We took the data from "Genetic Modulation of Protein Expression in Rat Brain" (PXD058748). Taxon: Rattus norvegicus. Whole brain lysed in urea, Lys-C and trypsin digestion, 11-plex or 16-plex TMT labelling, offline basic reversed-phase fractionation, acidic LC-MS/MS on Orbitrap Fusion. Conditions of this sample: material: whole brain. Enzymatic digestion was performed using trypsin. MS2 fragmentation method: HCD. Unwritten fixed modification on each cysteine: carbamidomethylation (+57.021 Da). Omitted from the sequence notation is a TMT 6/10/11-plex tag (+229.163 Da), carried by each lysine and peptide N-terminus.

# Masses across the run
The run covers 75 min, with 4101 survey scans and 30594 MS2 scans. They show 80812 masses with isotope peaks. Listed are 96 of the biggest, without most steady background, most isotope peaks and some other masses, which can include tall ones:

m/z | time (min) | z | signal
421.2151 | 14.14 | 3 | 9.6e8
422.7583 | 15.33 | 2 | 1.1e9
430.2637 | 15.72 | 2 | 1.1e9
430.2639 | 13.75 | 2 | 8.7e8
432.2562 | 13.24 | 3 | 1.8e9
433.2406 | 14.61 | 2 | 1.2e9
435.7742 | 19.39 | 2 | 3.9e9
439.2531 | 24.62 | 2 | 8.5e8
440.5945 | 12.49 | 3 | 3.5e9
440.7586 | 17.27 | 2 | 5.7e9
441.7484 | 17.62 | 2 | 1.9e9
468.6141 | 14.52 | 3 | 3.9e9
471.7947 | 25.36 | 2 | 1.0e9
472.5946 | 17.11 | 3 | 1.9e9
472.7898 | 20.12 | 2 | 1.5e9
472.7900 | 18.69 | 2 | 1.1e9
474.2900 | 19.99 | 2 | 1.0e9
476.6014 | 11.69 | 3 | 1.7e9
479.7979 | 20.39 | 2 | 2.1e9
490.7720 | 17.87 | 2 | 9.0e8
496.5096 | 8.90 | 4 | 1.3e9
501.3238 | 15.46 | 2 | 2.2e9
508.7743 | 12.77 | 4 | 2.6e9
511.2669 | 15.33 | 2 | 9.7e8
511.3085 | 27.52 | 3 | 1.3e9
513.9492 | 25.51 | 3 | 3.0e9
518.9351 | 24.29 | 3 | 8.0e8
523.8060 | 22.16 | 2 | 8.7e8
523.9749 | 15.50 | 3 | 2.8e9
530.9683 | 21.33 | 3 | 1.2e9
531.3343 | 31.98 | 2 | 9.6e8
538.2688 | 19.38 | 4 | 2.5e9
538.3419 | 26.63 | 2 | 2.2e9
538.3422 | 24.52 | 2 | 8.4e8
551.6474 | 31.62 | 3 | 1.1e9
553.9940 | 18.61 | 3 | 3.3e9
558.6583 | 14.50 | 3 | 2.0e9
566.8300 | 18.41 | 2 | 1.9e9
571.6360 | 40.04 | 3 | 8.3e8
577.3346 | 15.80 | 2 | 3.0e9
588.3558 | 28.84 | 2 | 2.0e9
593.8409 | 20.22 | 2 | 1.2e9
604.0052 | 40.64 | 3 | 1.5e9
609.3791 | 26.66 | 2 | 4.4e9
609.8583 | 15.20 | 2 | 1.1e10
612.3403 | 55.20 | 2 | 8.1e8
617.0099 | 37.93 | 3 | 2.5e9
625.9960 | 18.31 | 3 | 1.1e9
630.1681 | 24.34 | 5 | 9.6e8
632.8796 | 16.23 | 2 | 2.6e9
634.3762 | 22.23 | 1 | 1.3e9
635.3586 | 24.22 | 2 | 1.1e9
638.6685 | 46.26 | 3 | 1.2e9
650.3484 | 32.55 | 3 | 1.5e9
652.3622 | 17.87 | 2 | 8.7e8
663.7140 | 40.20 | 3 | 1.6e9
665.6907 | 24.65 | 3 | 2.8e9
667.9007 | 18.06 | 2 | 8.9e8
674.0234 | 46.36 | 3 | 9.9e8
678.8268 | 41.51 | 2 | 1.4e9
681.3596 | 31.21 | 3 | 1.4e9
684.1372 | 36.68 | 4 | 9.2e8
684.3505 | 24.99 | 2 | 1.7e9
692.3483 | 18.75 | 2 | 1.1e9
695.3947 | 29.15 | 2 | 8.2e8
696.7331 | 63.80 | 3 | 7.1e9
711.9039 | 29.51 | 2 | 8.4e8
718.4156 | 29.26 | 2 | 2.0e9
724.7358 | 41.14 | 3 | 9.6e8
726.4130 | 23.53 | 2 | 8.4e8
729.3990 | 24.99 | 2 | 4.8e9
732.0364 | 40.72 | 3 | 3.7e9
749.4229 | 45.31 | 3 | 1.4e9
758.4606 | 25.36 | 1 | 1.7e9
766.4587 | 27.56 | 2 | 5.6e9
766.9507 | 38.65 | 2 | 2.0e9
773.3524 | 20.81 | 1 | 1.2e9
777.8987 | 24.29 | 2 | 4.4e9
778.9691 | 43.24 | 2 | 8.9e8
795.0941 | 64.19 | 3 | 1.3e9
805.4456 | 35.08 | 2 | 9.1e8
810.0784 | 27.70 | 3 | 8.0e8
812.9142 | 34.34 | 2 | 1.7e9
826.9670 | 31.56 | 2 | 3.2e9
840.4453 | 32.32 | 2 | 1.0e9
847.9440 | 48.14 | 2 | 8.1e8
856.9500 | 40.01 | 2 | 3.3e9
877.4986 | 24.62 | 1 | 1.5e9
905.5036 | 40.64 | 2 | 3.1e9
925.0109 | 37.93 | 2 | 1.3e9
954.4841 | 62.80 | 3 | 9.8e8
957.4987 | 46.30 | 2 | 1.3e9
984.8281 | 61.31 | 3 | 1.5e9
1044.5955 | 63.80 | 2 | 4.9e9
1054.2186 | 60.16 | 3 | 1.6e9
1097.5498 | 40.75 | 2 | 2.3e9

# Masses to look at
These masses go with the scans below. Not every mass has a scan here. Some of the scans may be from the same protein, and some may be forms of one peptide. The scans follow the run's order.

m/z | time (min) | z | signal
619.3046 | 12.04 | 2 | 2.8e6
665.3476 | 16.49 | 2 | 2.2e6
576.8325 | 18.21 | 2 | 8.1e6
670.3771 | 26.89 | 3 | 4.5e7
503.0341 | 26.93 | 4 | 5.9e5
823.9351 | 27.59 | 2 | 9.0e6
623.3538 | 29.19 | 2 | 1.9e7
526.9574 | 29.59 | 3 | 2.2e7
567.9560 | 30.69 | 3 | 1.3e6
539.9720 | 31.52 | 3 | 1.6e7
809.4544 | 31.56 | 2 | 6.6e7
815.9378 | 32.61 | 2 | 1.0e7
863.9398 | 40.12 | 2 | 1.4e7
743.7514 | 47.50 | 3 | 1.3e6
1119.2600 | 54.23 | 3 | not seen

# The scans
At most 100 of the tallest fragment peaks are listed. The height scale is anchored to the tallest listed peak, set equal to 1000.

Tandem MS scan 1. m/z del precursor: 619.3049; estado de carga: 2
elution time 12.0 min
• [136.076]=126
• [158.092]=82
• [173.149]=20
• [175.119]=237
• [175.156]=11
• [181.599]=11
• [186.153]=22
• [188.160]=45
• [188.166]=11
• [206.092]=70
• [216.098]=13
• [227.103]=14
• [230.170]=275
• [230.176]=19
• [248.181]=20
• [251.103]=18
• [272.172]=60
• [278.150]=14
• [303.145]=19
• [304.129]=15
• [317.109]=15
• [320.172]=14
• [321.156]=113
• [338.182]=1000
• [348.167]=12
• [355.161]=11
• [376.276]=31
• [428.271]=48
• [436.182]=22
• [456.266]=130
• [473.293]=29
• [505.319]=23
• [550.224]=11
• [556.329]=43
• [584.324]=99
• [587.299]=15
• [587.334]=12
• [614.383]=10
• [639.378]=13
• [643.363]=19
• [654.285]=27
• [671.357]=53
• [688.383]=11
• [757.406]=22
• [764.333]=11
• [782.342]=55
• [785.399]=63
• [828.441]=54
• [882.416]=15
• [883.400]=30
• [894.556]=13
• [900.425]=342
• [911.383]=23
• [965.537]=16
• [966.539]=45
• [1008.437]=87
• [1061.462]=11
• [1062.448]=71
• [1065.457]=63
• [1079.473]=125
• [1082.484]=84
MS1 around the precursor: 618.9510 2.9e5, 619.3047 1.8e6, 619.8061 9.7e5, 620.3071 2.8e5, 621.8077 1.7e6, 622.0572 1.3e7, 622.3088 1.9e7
Fragment assignments: 175.119 y1 +R, 338.182 y2 +Y, 654.285 y5 +SND, 782.342 y6 +Q, 911.383 y7 +E, 456.266 b2 +PE, 584.324 b3 +Q, 671.357 b4 +S, 785.399 b5 +N, 900.425 b6 +D, 158.092 y1-17, 320.172 y2-18, 321.156 y2-17, 436.182 y3-17, 550.224 y4-17, 764.333 y6-18, 882.416 b6-18, 883.400 b6-17, 428.271 a2, 556.329 a3, 643.363 a4, 757.406 a5, 216.098 int QS, 317.109 int SND, 136.076 imm Y, 230.170 whole tag
Candidate: PEQSNDYR
Assignment confidence: almost certain, 99%

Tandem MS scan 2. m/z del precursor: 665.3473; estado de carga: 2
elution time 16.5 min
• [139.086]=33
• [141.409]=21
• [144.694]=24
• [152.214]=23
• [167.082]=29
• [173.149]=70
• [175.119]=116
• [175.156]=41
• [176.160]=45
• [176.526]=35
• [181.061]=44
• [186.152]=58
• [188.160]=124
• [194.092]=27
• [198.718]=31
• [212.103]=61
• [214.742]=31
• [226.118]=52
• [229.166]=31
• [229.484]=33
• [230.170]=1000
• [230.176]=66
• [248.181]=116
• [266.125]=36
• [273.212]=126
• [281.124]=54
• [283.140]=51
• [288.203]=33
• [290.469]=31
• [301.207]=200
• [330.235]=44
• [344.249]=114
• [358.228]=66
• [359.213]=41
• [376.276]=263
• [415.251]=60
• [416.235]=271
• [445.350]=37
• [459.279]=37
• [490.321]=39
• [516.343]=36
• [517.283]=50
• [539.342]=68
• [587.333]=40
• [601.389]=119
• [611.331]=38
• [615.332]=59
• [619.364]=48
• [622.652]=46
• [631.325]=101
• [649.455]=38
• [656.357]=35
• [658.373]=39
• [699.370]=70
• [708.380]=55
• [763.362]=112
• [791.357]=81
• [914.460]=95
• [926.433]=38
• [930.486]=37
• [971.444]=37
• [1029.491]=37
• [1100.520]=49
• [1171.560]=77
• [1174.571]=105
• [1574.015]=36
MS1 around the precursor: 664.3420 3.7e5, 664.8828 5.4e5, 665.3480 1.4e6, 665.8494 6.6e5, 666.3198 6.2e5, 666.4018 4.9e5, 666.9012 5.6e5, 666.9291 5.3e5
Fragment assignments: 376.276 y1 +K, 539.342 y2 +Y, 699.370 y3 +C, 914.460 y5 +TN, 1029.491 y6 +D, 301.207 b1 +A, 416.235 b2 +D, 517.283 b3 +T, 631.325 b4 +N, 791.357 b5 +C, 273.212 a1, 763.362 a5, 230.170 whole tag
Candidate: ADTNCYK
Assignment confidence: almost certain, 99%

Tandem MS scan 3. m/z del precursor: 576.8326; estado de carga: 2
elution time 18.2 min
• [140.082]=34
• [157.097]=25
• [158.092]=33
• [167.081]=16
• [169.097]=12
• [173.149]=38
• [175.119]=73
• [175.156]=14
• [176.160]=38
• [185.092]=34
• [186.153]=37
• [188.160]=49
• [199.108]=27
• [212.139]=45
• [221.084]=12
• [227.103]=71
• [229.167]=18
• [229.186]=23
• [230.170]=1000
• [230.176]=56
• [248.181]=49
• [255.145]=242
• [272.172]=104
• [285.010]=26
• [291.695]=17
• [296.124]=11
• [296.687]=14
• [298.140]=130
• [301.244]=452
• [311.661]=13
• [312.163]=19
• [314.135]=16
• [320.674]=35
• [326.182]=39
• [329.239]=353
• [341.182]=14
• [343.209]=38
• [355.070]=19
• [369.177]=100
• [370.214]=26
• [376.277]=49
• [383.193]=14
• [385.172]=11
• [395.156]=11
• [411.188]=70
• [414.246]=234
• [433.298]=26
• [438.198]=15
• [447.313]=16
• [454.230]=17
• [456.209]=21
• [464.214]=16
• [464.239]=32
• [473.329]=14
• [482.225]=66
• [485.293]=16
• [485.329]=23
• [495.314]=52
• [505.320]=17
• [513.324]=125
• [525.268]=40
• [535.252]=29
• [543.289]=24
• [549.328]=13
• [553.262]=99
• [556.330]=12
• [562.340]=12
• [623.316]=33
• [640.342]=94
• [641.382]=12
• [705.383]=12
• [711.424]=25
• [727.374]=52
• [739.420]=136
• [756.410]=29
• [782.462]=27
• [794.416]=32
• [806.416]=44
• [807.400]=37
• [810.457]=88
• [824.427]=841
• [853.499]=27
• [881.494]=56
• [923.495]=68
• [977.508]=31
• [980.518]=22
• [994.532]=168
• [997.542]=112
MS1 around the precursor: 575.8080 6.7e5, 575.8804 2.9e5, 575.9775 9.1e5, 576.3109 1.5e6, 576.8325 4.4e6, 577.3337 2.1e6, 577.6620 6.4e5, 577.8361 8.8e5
Fragment assignments: 175.119 y1 +R, 272.172 y2 +P, 343.209 y3 +A, 414.246 y4 +A, 543.289 y5 +E, 640.342 y6 +P, 320.674 y6^2+, 727.374 y7 +S, 824.427 y8 +P, 329.239 b1 +V, 513.324 b3 +PS, 739.420 b5 +PE, 810.457 b6 +A, 881.494 b7 +A, 158.092 y1-17, 255.145 y2-17, 326.182 y3-17, 623.316 y6-17, 312.163 y6-17^2+, 806.416 y8-18, 807.400 y8-17, 495.314 b3-18, 301.244 a1, 485.329 a3, 711.424 a5, 782.462 a6, 853.499 a7, 157.097 int PS-28, 167.081 int PS-18, 169.097 int AP, 185.092 int PS, 199.108 int PE-28, 227.103 int PE, 296.124 int SPE-18, 298.140 int PEA, 314.135 int SPE, 369.177 int PEAA, 385.172 int SPEA, 411.188 int PSPE, 482.225 int PSPEA, 553.262 int PSPEAA, 230.170 whole tag
Candidate: VPSPEAAPR
Assignment confidence: almost certain, 99%

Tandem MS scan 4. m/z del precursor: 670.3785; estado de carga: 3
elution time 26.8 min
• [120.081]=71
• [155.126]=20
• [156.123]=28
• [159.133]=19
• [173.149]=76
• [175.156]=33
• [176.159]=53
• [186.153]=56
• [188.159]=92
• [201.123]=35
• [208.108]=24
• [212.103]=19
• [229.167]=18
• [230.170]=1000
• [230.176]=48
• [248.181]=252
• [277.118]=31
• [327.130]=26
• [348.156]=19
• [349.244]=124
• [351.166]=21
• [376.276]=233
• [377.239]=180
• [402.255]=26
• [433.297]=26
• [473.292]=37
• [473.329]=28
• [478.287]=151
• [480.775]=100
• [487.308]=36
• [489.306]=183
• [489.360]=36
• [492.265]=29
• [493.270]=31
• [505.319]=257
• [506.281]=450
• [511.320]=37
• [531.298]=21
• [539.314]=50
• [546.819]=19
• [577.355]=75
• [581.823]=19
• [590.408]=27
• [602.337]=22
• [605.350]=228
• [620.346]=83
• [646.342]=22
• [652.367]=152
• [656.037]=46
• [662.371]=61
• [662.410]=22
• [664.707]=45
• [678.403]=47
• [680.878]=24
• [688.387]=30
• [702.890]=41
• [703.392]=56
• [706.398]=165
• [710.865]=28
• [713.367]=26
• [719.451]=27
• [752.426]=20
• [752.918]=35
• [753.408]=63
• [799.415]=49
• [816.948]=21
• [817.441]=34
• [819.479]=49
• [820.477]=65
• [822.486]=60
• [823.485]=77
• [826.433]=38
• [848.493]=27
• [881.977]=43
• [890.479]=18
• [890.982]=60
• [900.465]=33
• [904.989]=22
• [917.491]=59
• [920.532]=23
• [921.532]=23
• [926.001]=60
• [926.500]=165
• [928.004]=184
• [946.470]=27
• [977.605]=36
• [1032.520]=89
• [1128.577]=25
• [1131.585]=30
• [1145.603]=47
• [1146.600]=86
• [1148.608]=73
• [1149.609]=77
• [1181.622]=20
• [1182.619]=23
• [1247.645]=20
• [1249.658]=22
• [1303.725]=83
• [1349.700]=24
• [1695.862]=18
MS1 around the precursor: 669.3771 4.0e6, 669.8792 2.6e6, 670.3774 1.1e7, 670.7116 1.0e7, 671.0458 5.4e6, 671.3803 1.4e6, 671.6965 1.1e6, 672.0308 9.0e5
Fragment assignments: 376.276 y1 +K, 505.319 y2 +E, 620.346 y3 +D, 977.605 y4 +K, 489.306 y4^2+, 546.819 y5^2+ +D, 1303.725 y7 +PN, 652.367 y7^2+, 702.890 y8^2+ +T, 752.426 y9^2+ +V, 816.948 y10^2+ +E, 377.239 b1 +F, 506.281 b2 +E, 605.350 b3 +V, 706.398 b4 +T, 917.491 b6 +PN, 1032.520 b7 +D, 487.308 y2-18, 602.337 y3-18, 688.387 b4-18, 900.465 b6-17, 349.244 a1, 478.287 a2, 577.355 a3, 678.403 a4, 664.707 prec-17^3+, 201.123 int VT, 212.103 int PN, 327.130 int PND, 473.292 int DK, 799.415 int PNDKD, 120.081 imm F, 230.170 whole tag, 703.392 y8^2+ M+1
Candidate: FEVTPNDKDEK
Assignment confidence: almost certain, 99%

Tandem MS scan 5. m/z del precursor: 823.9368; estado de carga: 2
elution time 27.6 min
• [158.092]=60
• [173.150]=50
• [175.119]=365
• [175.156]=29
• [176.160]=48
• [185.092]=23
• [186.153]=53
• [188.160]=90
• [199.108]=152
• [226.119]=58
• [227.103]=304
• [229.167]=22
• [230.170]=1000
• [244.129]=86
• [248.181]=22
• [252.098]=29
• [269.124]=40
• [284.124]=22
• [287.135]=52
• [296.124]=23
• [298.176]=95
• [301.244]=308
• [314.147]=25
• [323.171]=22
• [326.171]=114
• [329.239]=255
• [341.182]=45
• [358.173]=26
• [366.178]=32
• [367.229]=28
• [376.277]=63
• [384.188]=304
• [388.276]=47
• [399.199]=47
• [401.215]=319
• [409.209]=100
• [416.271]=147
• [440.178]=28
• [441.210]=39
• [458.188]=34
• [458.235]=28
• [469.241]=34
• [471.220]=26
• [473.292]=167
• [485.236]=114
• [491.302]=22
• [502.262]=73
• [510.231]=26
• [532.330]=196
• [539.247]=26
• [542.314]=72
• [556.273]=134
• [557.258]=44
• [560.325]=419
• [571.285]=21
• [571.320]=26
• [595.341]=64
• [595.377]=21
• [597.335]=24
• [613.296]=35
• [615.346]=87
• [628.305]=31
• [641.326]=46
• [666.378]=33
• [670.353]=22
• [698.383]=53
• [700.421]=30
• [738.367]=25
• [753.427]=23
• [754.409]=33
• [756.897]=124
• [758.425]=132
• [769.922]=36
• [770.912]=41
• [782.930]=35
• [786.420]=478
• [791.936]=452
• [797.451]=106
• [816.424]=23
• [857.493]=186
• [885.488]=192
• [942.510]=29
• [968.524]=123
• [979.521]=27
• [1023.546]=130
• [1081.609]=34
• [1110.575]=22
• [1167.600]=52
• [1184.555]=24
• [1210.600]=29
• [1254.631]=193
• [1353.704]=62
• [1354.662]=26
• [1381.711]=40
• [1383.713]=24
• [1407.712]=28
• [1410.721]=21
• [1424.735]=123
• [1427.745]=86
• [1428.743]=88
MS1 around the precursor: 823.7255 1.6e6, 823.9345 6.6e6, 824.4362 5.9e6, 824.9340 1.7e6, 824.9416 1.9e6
Fragment assignments: 175.119 y1 +R, 401.215 y3 +PE, 502.262 y4 +T, 615.346 y5 +L, 329.239 b1 +V, 416.271 b2 +S, 473.292 b3 +G, 560.325 b4 +S, 786.420 b6 +PE, 885.488 b7 +V, 158.092 y1-17, 287.135 y2-17, 384.188 y3-17, 485.236 y4-17, 597.335 y5-18, 698.383 y6-64, 797.451 y7-64, 1023.546 y9-64, 1110.575 y10-64, 1167.600 y11-64, 1254.631 y12-64, 542.314 b4-18, 968.524 b8-64, 1081.609 b9-64, 301.244 a1, 388.276 a2, 532.330 a4, 758.425 a6, 857.493 a7, 791.936 prec-64^2+, 326.171 int PEV, 230.170 whole tag
Candidate: VSGSPEVM[+15.9949]LTPER
Assignment confidence: almost certain, 99%

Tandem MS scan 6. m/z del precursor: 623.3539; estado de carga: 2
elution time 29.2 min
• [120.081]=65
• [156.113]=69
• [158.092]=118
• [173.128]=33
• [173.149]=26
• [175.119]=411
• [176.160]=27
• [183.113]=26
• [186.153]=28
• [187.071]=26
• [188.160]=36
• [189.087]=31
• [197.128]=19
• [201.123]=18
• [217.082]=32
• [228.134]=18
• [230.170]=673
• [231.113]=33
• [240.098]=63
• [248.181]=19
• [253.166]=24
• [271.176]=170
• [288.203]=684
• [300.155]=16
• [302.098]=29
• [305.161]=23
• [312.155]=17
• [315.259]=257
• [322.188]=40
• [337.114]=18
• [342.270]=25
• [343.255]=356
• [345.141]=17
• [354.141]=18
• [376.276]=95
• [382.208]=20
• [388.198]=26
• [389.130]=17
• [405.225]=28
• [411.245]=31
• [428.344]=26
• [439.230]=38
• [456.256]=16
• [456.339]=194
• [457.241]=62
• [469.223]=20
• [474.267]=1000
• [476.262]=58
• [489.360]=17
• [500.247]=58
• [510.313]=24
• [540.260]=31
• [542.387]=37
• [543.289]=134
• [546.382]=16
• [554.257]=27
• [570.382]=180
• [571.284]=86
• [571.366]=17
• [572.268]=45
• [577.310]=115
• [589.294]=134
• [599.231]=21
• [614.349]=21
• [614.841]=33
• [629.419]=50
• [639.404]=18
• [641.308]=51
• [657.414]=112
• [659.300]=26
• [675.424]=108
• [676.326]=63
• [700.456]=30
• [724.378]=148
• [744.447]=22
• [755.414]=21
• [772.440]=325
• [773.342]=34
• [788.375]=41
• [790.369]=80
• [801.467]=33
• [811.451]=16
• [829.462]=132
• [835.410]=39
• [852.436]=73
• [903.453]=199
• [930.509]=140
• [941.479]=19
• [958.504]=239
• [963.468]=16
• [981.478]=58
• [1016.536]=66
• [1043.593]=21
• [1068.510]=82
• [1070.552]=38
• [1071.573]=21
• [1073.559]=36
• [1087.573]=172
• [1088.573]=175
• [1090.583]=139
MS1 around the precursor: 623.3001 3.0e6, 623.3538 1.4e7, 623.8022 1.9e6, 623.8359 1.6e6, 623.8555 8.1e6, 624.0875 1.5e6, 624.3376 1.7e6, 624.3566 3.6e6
Fragment assignments: 175.119 y1 +R, 288.203 y2 +L, 474.267 y4 +GE, 589.294 y5 +D, 903.453 y8 +SQV, 343.255 b1 +I, 657.414 b4 +SQV, 772.440 b5 +D, 829.462 b6 +G, 958.504 b7 +E, 158.092 y1-17, 271.176 y2-17, 456.256 y4-18, 457.241 y4-17, 571.284 y5-18, 572.268 y5-17, 639.404 b4-18, 755.414 b5-17, 811.451 b6-18, 941.479 b7-17, 315.259 a1, 629.419 a4, 744.447 a5, 801.467 a6, 930.509 a7, 614.349 prec-18^2+, 614.841 prec-17^2+, 187.071 int GE, 228.134 int QV, 300.155 int GEL, 302.098 int DGE, 230.170 whole tag
Candidate: ISQVDGELR
Assignment confidence: about even, 50%

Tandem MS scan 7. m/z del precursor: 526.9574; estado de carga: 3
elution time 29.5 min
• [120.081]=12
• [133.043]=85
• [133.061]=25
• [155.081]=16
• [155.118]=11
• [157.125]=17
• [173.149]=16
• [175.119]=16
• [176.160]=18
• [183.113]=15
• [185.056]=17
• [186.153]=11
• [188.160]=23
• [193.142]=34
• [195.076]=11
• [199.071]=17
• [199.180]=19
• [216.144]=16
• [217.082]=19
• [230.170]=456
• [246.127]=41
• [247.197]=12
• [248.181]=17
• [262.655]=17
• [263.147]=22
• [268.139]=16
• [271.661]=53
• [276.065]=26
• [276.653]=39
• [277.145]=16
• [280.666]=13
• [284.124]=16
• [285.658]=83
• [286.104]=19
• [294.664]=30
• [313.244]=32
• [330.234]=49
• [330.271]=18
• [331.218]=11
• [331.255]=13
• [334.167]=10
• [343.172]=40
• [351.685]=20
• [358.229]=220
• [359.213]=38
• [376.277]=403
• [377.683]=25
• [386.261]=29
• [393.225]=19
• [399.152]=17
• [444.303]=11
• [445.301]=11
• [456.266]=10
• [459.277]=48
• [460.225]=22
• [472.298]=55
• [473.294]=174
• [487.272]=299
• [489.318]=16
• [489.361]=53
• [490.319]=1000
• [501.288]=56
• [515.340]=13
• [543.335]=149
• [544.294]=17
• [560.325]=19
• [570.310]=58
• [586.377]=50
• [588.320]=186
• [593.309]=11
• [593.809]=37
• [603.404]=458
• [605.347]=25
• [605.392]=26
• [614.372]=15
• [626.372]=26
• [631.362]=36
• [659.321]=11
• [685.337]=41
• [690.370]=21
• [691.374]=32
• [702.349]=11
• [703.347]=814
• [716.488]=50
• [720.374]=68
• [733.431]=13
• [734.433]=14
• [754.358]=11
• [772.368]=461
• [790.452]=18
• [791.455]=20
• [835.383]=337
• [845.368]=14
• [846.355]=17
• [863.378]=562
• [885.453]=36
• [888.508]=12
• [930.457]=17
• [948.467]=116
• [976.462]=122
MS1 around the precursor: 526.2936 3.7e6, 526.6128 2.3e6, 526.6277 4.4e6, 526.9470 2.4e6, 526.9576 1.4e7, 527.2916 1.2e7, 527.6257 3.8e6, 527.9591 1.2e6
Fragment assignments: 376.277 y1 +K, 490.319 y2 +N, 603.404 y3 +L, 716.488 y4 +L, 358.229 b1 +Q, 487.272 b2 +E, 588.320 b3 +T, 703.347 b4 +D, 863.378 b5 +C, 976.462 b6 +L, 473.294 y2-17, 586.377 y3-17, 570.310 b3-18, 685.337 b4-18, 845.368 b5-18, 846.355 b5-17, 330.234 a1, 459.277 a2, 560.325 a3, 835.383 a5, 948.467 a6, 199.071 int TD-18, 217.082 int TD, 276.065 int DC, 133.043 imm C(cam), 230.170 whole tag
Candidate: QETDCLLNK
Assignment confidence: almost certain, 99%

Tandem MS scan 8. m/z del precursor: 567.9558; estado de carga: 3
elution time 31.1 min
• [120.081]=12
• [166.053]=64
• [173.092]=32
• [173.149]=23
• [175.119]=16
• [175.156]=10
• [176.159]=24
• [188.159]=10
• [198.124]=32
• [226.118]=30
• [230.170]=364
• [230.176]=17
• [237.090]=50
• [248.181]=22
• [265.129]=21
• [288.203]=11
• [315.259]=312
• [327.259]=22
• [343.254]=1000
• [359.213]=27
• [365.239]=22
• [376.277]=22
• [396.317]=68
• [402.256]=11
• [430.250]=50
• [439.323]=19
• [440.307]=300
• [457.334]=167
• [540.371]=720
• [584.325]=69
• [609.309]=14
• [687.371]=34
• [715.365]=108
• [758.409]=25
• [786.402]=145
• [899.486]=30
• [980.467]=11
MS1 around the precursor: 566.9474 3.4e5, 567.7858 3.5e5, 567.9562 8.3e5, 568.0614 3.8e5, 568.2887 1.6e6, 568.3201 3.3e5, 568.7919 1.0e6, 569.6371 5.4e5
Fragment assignments: 175.119 y1 +R, 980.467 y8, 359.213 b1 +E, 609.309 b3 +SY, 230.170 whole tag
Candidate: ESYIPTVEDTYR
Assignment confidence: more likely than not, 65%

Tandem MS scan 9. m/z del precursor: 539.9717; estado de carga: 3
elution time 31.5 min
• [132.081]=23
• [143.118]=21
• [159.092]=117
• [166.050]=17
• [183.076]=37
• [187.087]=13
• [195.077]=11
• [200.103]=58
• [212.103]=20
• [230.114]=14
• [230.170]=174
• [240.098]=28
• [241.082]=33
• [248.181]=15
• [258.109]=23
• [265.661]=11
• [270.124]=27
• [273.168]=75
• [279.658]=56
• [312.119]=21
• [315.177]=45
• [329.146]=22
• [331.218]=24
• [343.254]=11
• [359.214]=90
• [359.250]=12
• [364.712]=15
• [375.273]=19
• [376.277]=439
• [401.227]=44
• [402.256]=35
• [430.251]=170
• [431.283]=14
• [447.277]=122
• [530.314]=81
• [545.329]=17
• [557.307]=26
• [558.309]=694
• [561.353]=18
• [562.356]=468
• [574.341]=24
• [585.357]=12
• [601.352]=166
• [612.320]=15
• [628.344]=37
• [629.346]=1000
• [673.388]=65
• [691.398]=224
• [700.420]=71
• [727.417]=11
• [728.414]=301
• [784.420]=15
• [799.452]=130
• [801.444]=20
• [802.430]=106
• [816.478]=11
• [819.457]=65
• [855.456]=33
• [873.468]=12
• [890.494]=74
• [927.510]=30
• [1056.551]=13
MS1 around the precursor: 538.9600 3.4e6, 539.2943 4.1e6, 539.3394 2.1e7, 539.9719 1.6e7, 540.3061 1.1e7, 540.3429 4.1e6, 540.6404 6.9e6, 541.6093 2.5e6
Fragment assignments: 376.277 y1 +K, 562.356 y2 +W, 691.398 y3 +E, 819.457 y4 +Q, 890.494 y5 +A, 359.214 b1 +E, 430.251 b2 +A, 558.309 b3 +Q, 629.346 b4 +A, 728.414 b5 +V, 799.452 b6 +A, 927.510 b7 +Q, 1056.551 b8 +E, 359.250 y1-17, 545.329 y2-17, 273.168 y2-17^2+, 673.388 y3-18, 801.444 y4-18, 802.430 y4-17, 401.227 y4-18^2+, 873.468 y5-17, 612.320 b4-17, 331.218 a1, 402.256 a2, 530.314 a3, 601.352 a4, 700.420 a5, 200.103 int AQ, 230.114 int QE-28, 240.098 int QE-18, 258.109 int QE, 329.146 int AQE, 159.092 imm W, 230.170 whole tag
Candidate: EAQAVAQEWK
Assignment confidence: almost certain, 99%

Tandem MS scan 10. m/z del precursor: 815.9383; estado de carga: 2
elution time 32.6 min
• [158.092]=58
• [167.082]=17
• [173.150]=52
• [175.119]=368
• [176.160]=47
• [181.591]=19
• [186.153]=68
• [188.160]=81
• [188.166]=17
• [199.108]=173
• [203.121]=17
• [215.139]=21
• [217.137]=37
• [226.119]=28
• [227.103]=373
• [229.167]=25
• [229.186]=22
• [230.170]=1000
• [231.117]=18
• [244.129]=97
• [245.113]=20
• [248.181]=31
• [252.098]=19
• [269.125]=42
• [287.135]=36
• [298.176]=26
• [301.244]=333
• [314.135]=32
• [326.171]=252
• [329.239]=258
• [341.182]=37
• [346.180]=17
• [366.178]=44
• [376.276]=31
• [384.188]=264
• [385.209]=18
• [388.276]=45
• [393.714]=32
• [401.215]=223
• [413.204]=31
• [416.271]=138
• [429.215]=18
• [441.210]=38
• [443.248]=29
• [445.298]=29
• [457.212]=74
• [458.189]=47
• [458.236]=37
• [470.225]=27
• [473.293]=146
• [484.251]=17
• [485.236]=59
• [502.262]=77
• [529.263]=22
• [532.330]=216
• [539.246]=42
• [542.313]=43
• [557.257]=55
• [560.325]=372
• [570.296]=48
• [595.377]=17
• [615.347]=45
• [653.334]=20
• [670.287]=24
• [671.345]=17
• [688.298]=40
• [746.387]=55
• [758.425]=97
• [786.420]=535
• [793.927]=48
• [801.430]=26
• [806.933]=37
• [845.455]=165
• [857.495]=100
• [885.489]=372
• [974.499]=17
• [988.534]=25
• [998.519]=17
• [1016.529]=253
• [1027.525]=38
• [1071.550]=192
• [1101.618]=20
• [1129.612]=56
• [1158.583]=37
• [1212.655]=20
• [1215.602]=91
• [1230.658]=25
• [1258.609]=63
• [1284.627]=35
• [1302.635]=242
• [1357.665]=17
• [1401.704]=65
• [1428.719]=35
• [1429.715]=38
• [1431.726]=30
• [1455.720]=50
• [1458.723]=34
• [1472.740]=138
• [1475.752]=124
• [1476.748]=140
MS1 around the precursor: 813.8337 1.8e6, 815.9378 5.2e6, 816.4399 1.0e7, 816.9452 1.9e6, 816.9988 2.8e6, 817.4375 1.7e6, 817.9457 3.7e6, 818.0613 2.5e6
Relative to scan 5, this peptide measures about 16.00 Da lighter. Shared peaks include that scan's b3, b4, b6, b7, y1, y3, y4 and y5.
Fragment assignments: 175.119 y1 +R, 401.215 y3 +PE, 502.262 y4 +T, 615.347 y5 +L, 746.387 y6 +M, 845.455 y7 +V, 974.499 y8 +E, 1071.550 y9 +P, 1158.583 y10 +S, 1215.602 y11 +G, 1302.635 y12 +S, 329.239 b1 +V, 416.271 b2 +S, 473.293 b3 +G, 560.325 b4 +S, 786.420 b6 +PE, 885.489 b7 +V, 1016.529 b8 +M, 1129.612 b9 +L, 1230.658 b10 +T, 158.092 y1-17, 287.135 y2-17, 384.188 y3-17, 484.251 y4-18, 485.236 y4-17, 1284.627 y12-18, 542.313 b4-18, 998.519 b8-18, 1212.655 b10-18, 301.244 a1, 388.276 a2, 445.298 a3, 532.330 a4, 758.425 a6, 857.495 a7, 988.534 a8, 1101.618 a9, 806.933 prec-18^2+, 199.108 int TP, 203.121 int VM-28, 215.139 int LT, 227.103 int PE, 231.117 int VM, 314.135 int SPE, 326.171 int PEV, 346.180 int MLT, 413.204 int SPEV, 457.212 int PEVM, 570.296 int PEVML, 671.345 int PEVMLT, 230.170 whole tag
Candidate: VSGSPEVMLTPER
Assignment confidence: almost certain, 99%

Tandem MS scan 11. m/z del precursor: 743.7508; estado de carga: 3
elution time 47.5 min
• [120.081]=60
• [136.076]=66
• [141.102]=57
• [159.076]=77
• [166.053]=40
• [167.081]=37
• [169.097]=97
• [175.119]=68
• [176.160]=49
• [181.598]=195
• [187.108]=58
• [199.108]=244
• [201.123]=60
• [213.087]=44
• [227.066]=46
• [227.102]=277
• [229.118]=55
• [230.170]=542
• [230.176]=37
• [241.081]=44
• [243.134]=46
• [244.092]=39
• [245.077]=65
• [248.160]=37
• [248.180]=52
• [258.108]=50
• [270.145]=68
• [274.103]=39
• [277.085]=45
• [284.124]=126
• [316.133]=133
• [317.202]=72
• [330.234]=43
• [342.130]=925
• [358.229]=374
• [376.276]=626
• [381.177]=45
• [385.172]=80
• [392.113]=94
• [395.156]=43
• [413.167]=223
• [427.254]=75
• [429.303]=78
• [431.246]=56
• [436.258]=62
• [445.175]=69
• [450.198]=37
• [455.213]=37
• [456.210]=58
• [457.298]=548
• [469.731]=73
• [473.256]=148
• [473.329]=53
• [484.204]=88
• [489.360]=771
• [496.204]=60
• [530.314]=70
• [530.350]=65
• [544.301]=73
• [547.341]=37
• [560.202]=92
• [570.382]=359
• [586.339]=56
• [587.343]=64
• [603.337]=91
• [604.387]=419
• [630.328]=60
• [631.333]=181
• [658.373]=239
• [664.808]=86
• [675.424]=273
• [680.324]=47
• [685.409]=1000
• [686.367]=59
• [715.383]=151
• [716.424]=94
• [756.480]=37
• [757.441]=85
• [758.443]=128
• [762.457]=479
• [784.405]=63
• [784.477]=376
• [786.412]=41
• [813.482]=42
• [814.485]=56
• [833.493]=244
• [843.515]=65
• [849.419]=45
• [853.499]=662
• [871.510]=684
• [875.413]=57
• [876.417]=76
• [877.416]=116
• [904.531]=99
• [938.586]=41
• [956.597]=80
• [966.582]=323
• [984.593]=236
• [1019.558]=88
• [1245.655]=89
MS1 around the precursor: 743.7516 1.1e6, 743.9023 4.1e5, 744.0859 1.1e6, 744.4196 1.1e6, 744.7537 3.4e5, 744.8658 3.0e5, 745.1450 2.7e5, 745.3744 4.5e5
Fragment assignments: 376.276 y1 +K, 489.360 y2 +L, 604.387 y3 +D, 675.424 y4 +A, 762.457 y5 +S, 833.493 y6 +A, 904.531 y7 +A, 1019.558 y8 +D, 1245.655 y10 +PE, 358.229 b1 +Q, 457.298 b2 +V, 570.382 b3 +I, 685.409 b4 +D, 784.477 b5 +V, 871.510 b6 +S, 984.593 b7 +L, 853.499 b6-18, 966.582 b7-18, 330.234 a1, 429.303 a2, 756.480 a5, 843.515 a6, 956.597 a7, 159.076 int AS, 169.097 int VS-18, 187.108 int VS, 199.108 int PE-28, 201.123 int SL, 227.066 int ED-18, 227.102 int PE, 229.118 int ID, 245.077 int ED, 258.108 int DAA, 274.103 int SAD, 342.130 int PED, 413.167 int PEDA, 427.254 int VIDV, 455.213 int LPED, 484.204 int PEDAA, 230.170 whole tag
Candidate: QVIDVSLPEDAASADLK
Assignment confidence: almost certain, 99%

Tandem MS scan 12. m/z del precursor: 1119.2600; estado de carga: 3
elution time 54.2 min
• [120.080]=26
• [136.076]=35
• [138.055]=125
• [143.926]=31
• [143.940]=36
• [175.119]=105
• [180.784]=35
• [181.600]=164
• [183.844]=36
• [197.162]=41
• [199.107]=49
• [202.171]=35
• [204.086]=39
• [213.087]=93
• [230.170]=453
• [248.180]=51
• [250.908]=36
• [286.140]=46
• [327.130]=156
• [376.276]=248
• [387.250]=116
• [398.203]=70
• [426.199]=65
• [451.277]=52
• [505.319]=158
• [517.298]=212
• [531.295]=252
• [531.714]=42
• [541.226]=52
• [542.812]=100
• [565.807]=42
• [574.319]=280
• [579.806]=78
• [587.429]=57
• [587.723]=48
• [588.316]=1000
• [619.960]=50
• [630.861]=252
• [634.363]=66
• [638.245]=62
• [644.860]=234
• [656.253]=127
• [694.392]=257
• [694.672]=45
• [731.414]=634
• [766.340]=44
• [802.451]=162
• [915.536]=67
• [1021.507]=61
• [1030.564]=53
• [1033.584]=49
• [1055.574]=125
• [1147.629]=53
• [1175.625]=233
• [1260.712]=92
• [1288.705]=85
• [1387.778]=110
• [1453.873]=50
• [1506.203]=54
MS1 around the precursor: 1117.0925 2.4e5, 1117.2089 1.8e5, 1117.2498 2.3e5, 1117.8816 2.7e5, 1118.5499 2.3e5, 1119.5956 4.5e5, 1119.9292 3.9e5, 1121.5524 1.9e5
Fragment assignments: 376.276 y1 +K, 505.319 y2 +E, 634.363 y3 +E, 731.414 y4 +P, 802.451 y5 +A, 915.536 y6 +L, 1030.564 y7 +D, 587.429 b1 +K, 387.250 b3^2+ +GE, 451.277 b4^2+ +Q, 531.295 b5^2+ +C, 1175.625 b6 +N, 588.316 b6^2+, 1288.705 b7 +I, 644.860 b7^2+, 1387.778 b8 +V, 694.392 b8^2+, 579.806 b6-17^2+, 1147.629 a6, 1260.712 a7, 213.087 int PD, 286.140 int VAD, 327.130 int PDN, 426.199 int VPDN, 541.226 int PDNVD, 656.253 int PDNVDD, 230.170 whole tag
Candidate: KGEQCNIVPDNVDDIVADLAPEEK
Assignment confidence: almost certain, 99%

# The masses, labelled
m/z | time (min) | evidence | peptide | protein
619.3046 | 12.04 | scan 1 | PEQSNDYR | Diras1
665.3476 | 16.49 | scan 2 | ADTNCYK | Tcaf1
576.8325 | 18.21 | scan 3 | VPSPEAAPR | Paxx
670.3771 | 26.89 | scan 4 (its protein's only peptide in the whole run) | FEVTPNDKDEK | Dgkb (rests on one peptide)
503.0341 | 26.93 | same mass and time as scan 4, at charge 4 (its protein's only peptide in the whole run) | FEVTPNDKDEK | Dgkb (rests on one peptide)
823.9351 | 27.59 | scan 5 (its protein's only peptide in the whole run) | VSGSPEVM[+15.9949]LTPER | D2hgdh (rests on one peptide)
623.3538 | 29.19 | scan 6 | ISQVDGELR (uncertain) | -
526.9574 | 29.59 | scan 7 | QETDCLLNK | Sms
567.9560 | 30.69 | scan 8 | ESYIPTVEDTYR (uncertain) | a variant or close relative of Diras1, if the peptide is right
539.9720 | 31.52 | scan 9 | EAQAVAQEWK | Diras1
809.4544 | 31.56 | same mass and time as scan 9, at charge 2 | EAQAVAQEWK | Diras1
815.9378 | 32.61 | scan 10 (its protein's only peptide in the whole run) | VSGSPEVMLTPER | D2hgdh (rests on one peptide)
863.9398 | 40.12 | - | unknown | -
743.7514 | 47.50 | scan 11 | QVIDVSLPEDAASADLK | Tcaf1
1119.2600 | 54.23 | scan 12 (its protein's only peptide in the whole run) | KGEQCNIVPDNVDDIVADLAPEEK | Spon1 (rests on one peptide)

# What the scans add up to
- Scans 1 and 9: 2 peptides of DIRAS family GTPase 1 (Diras1, D4A304). These scans cover residues 2-9 and 134-143 of its 198 residues. Scan 8 may belong here too.
- Scans 2 and 11: 2 peptides of TRPM8 channel-associated factor 1 (Tcaf1, D3Z8A4). These scans cover residues 279-285 and 646-662 of its 1011 residues.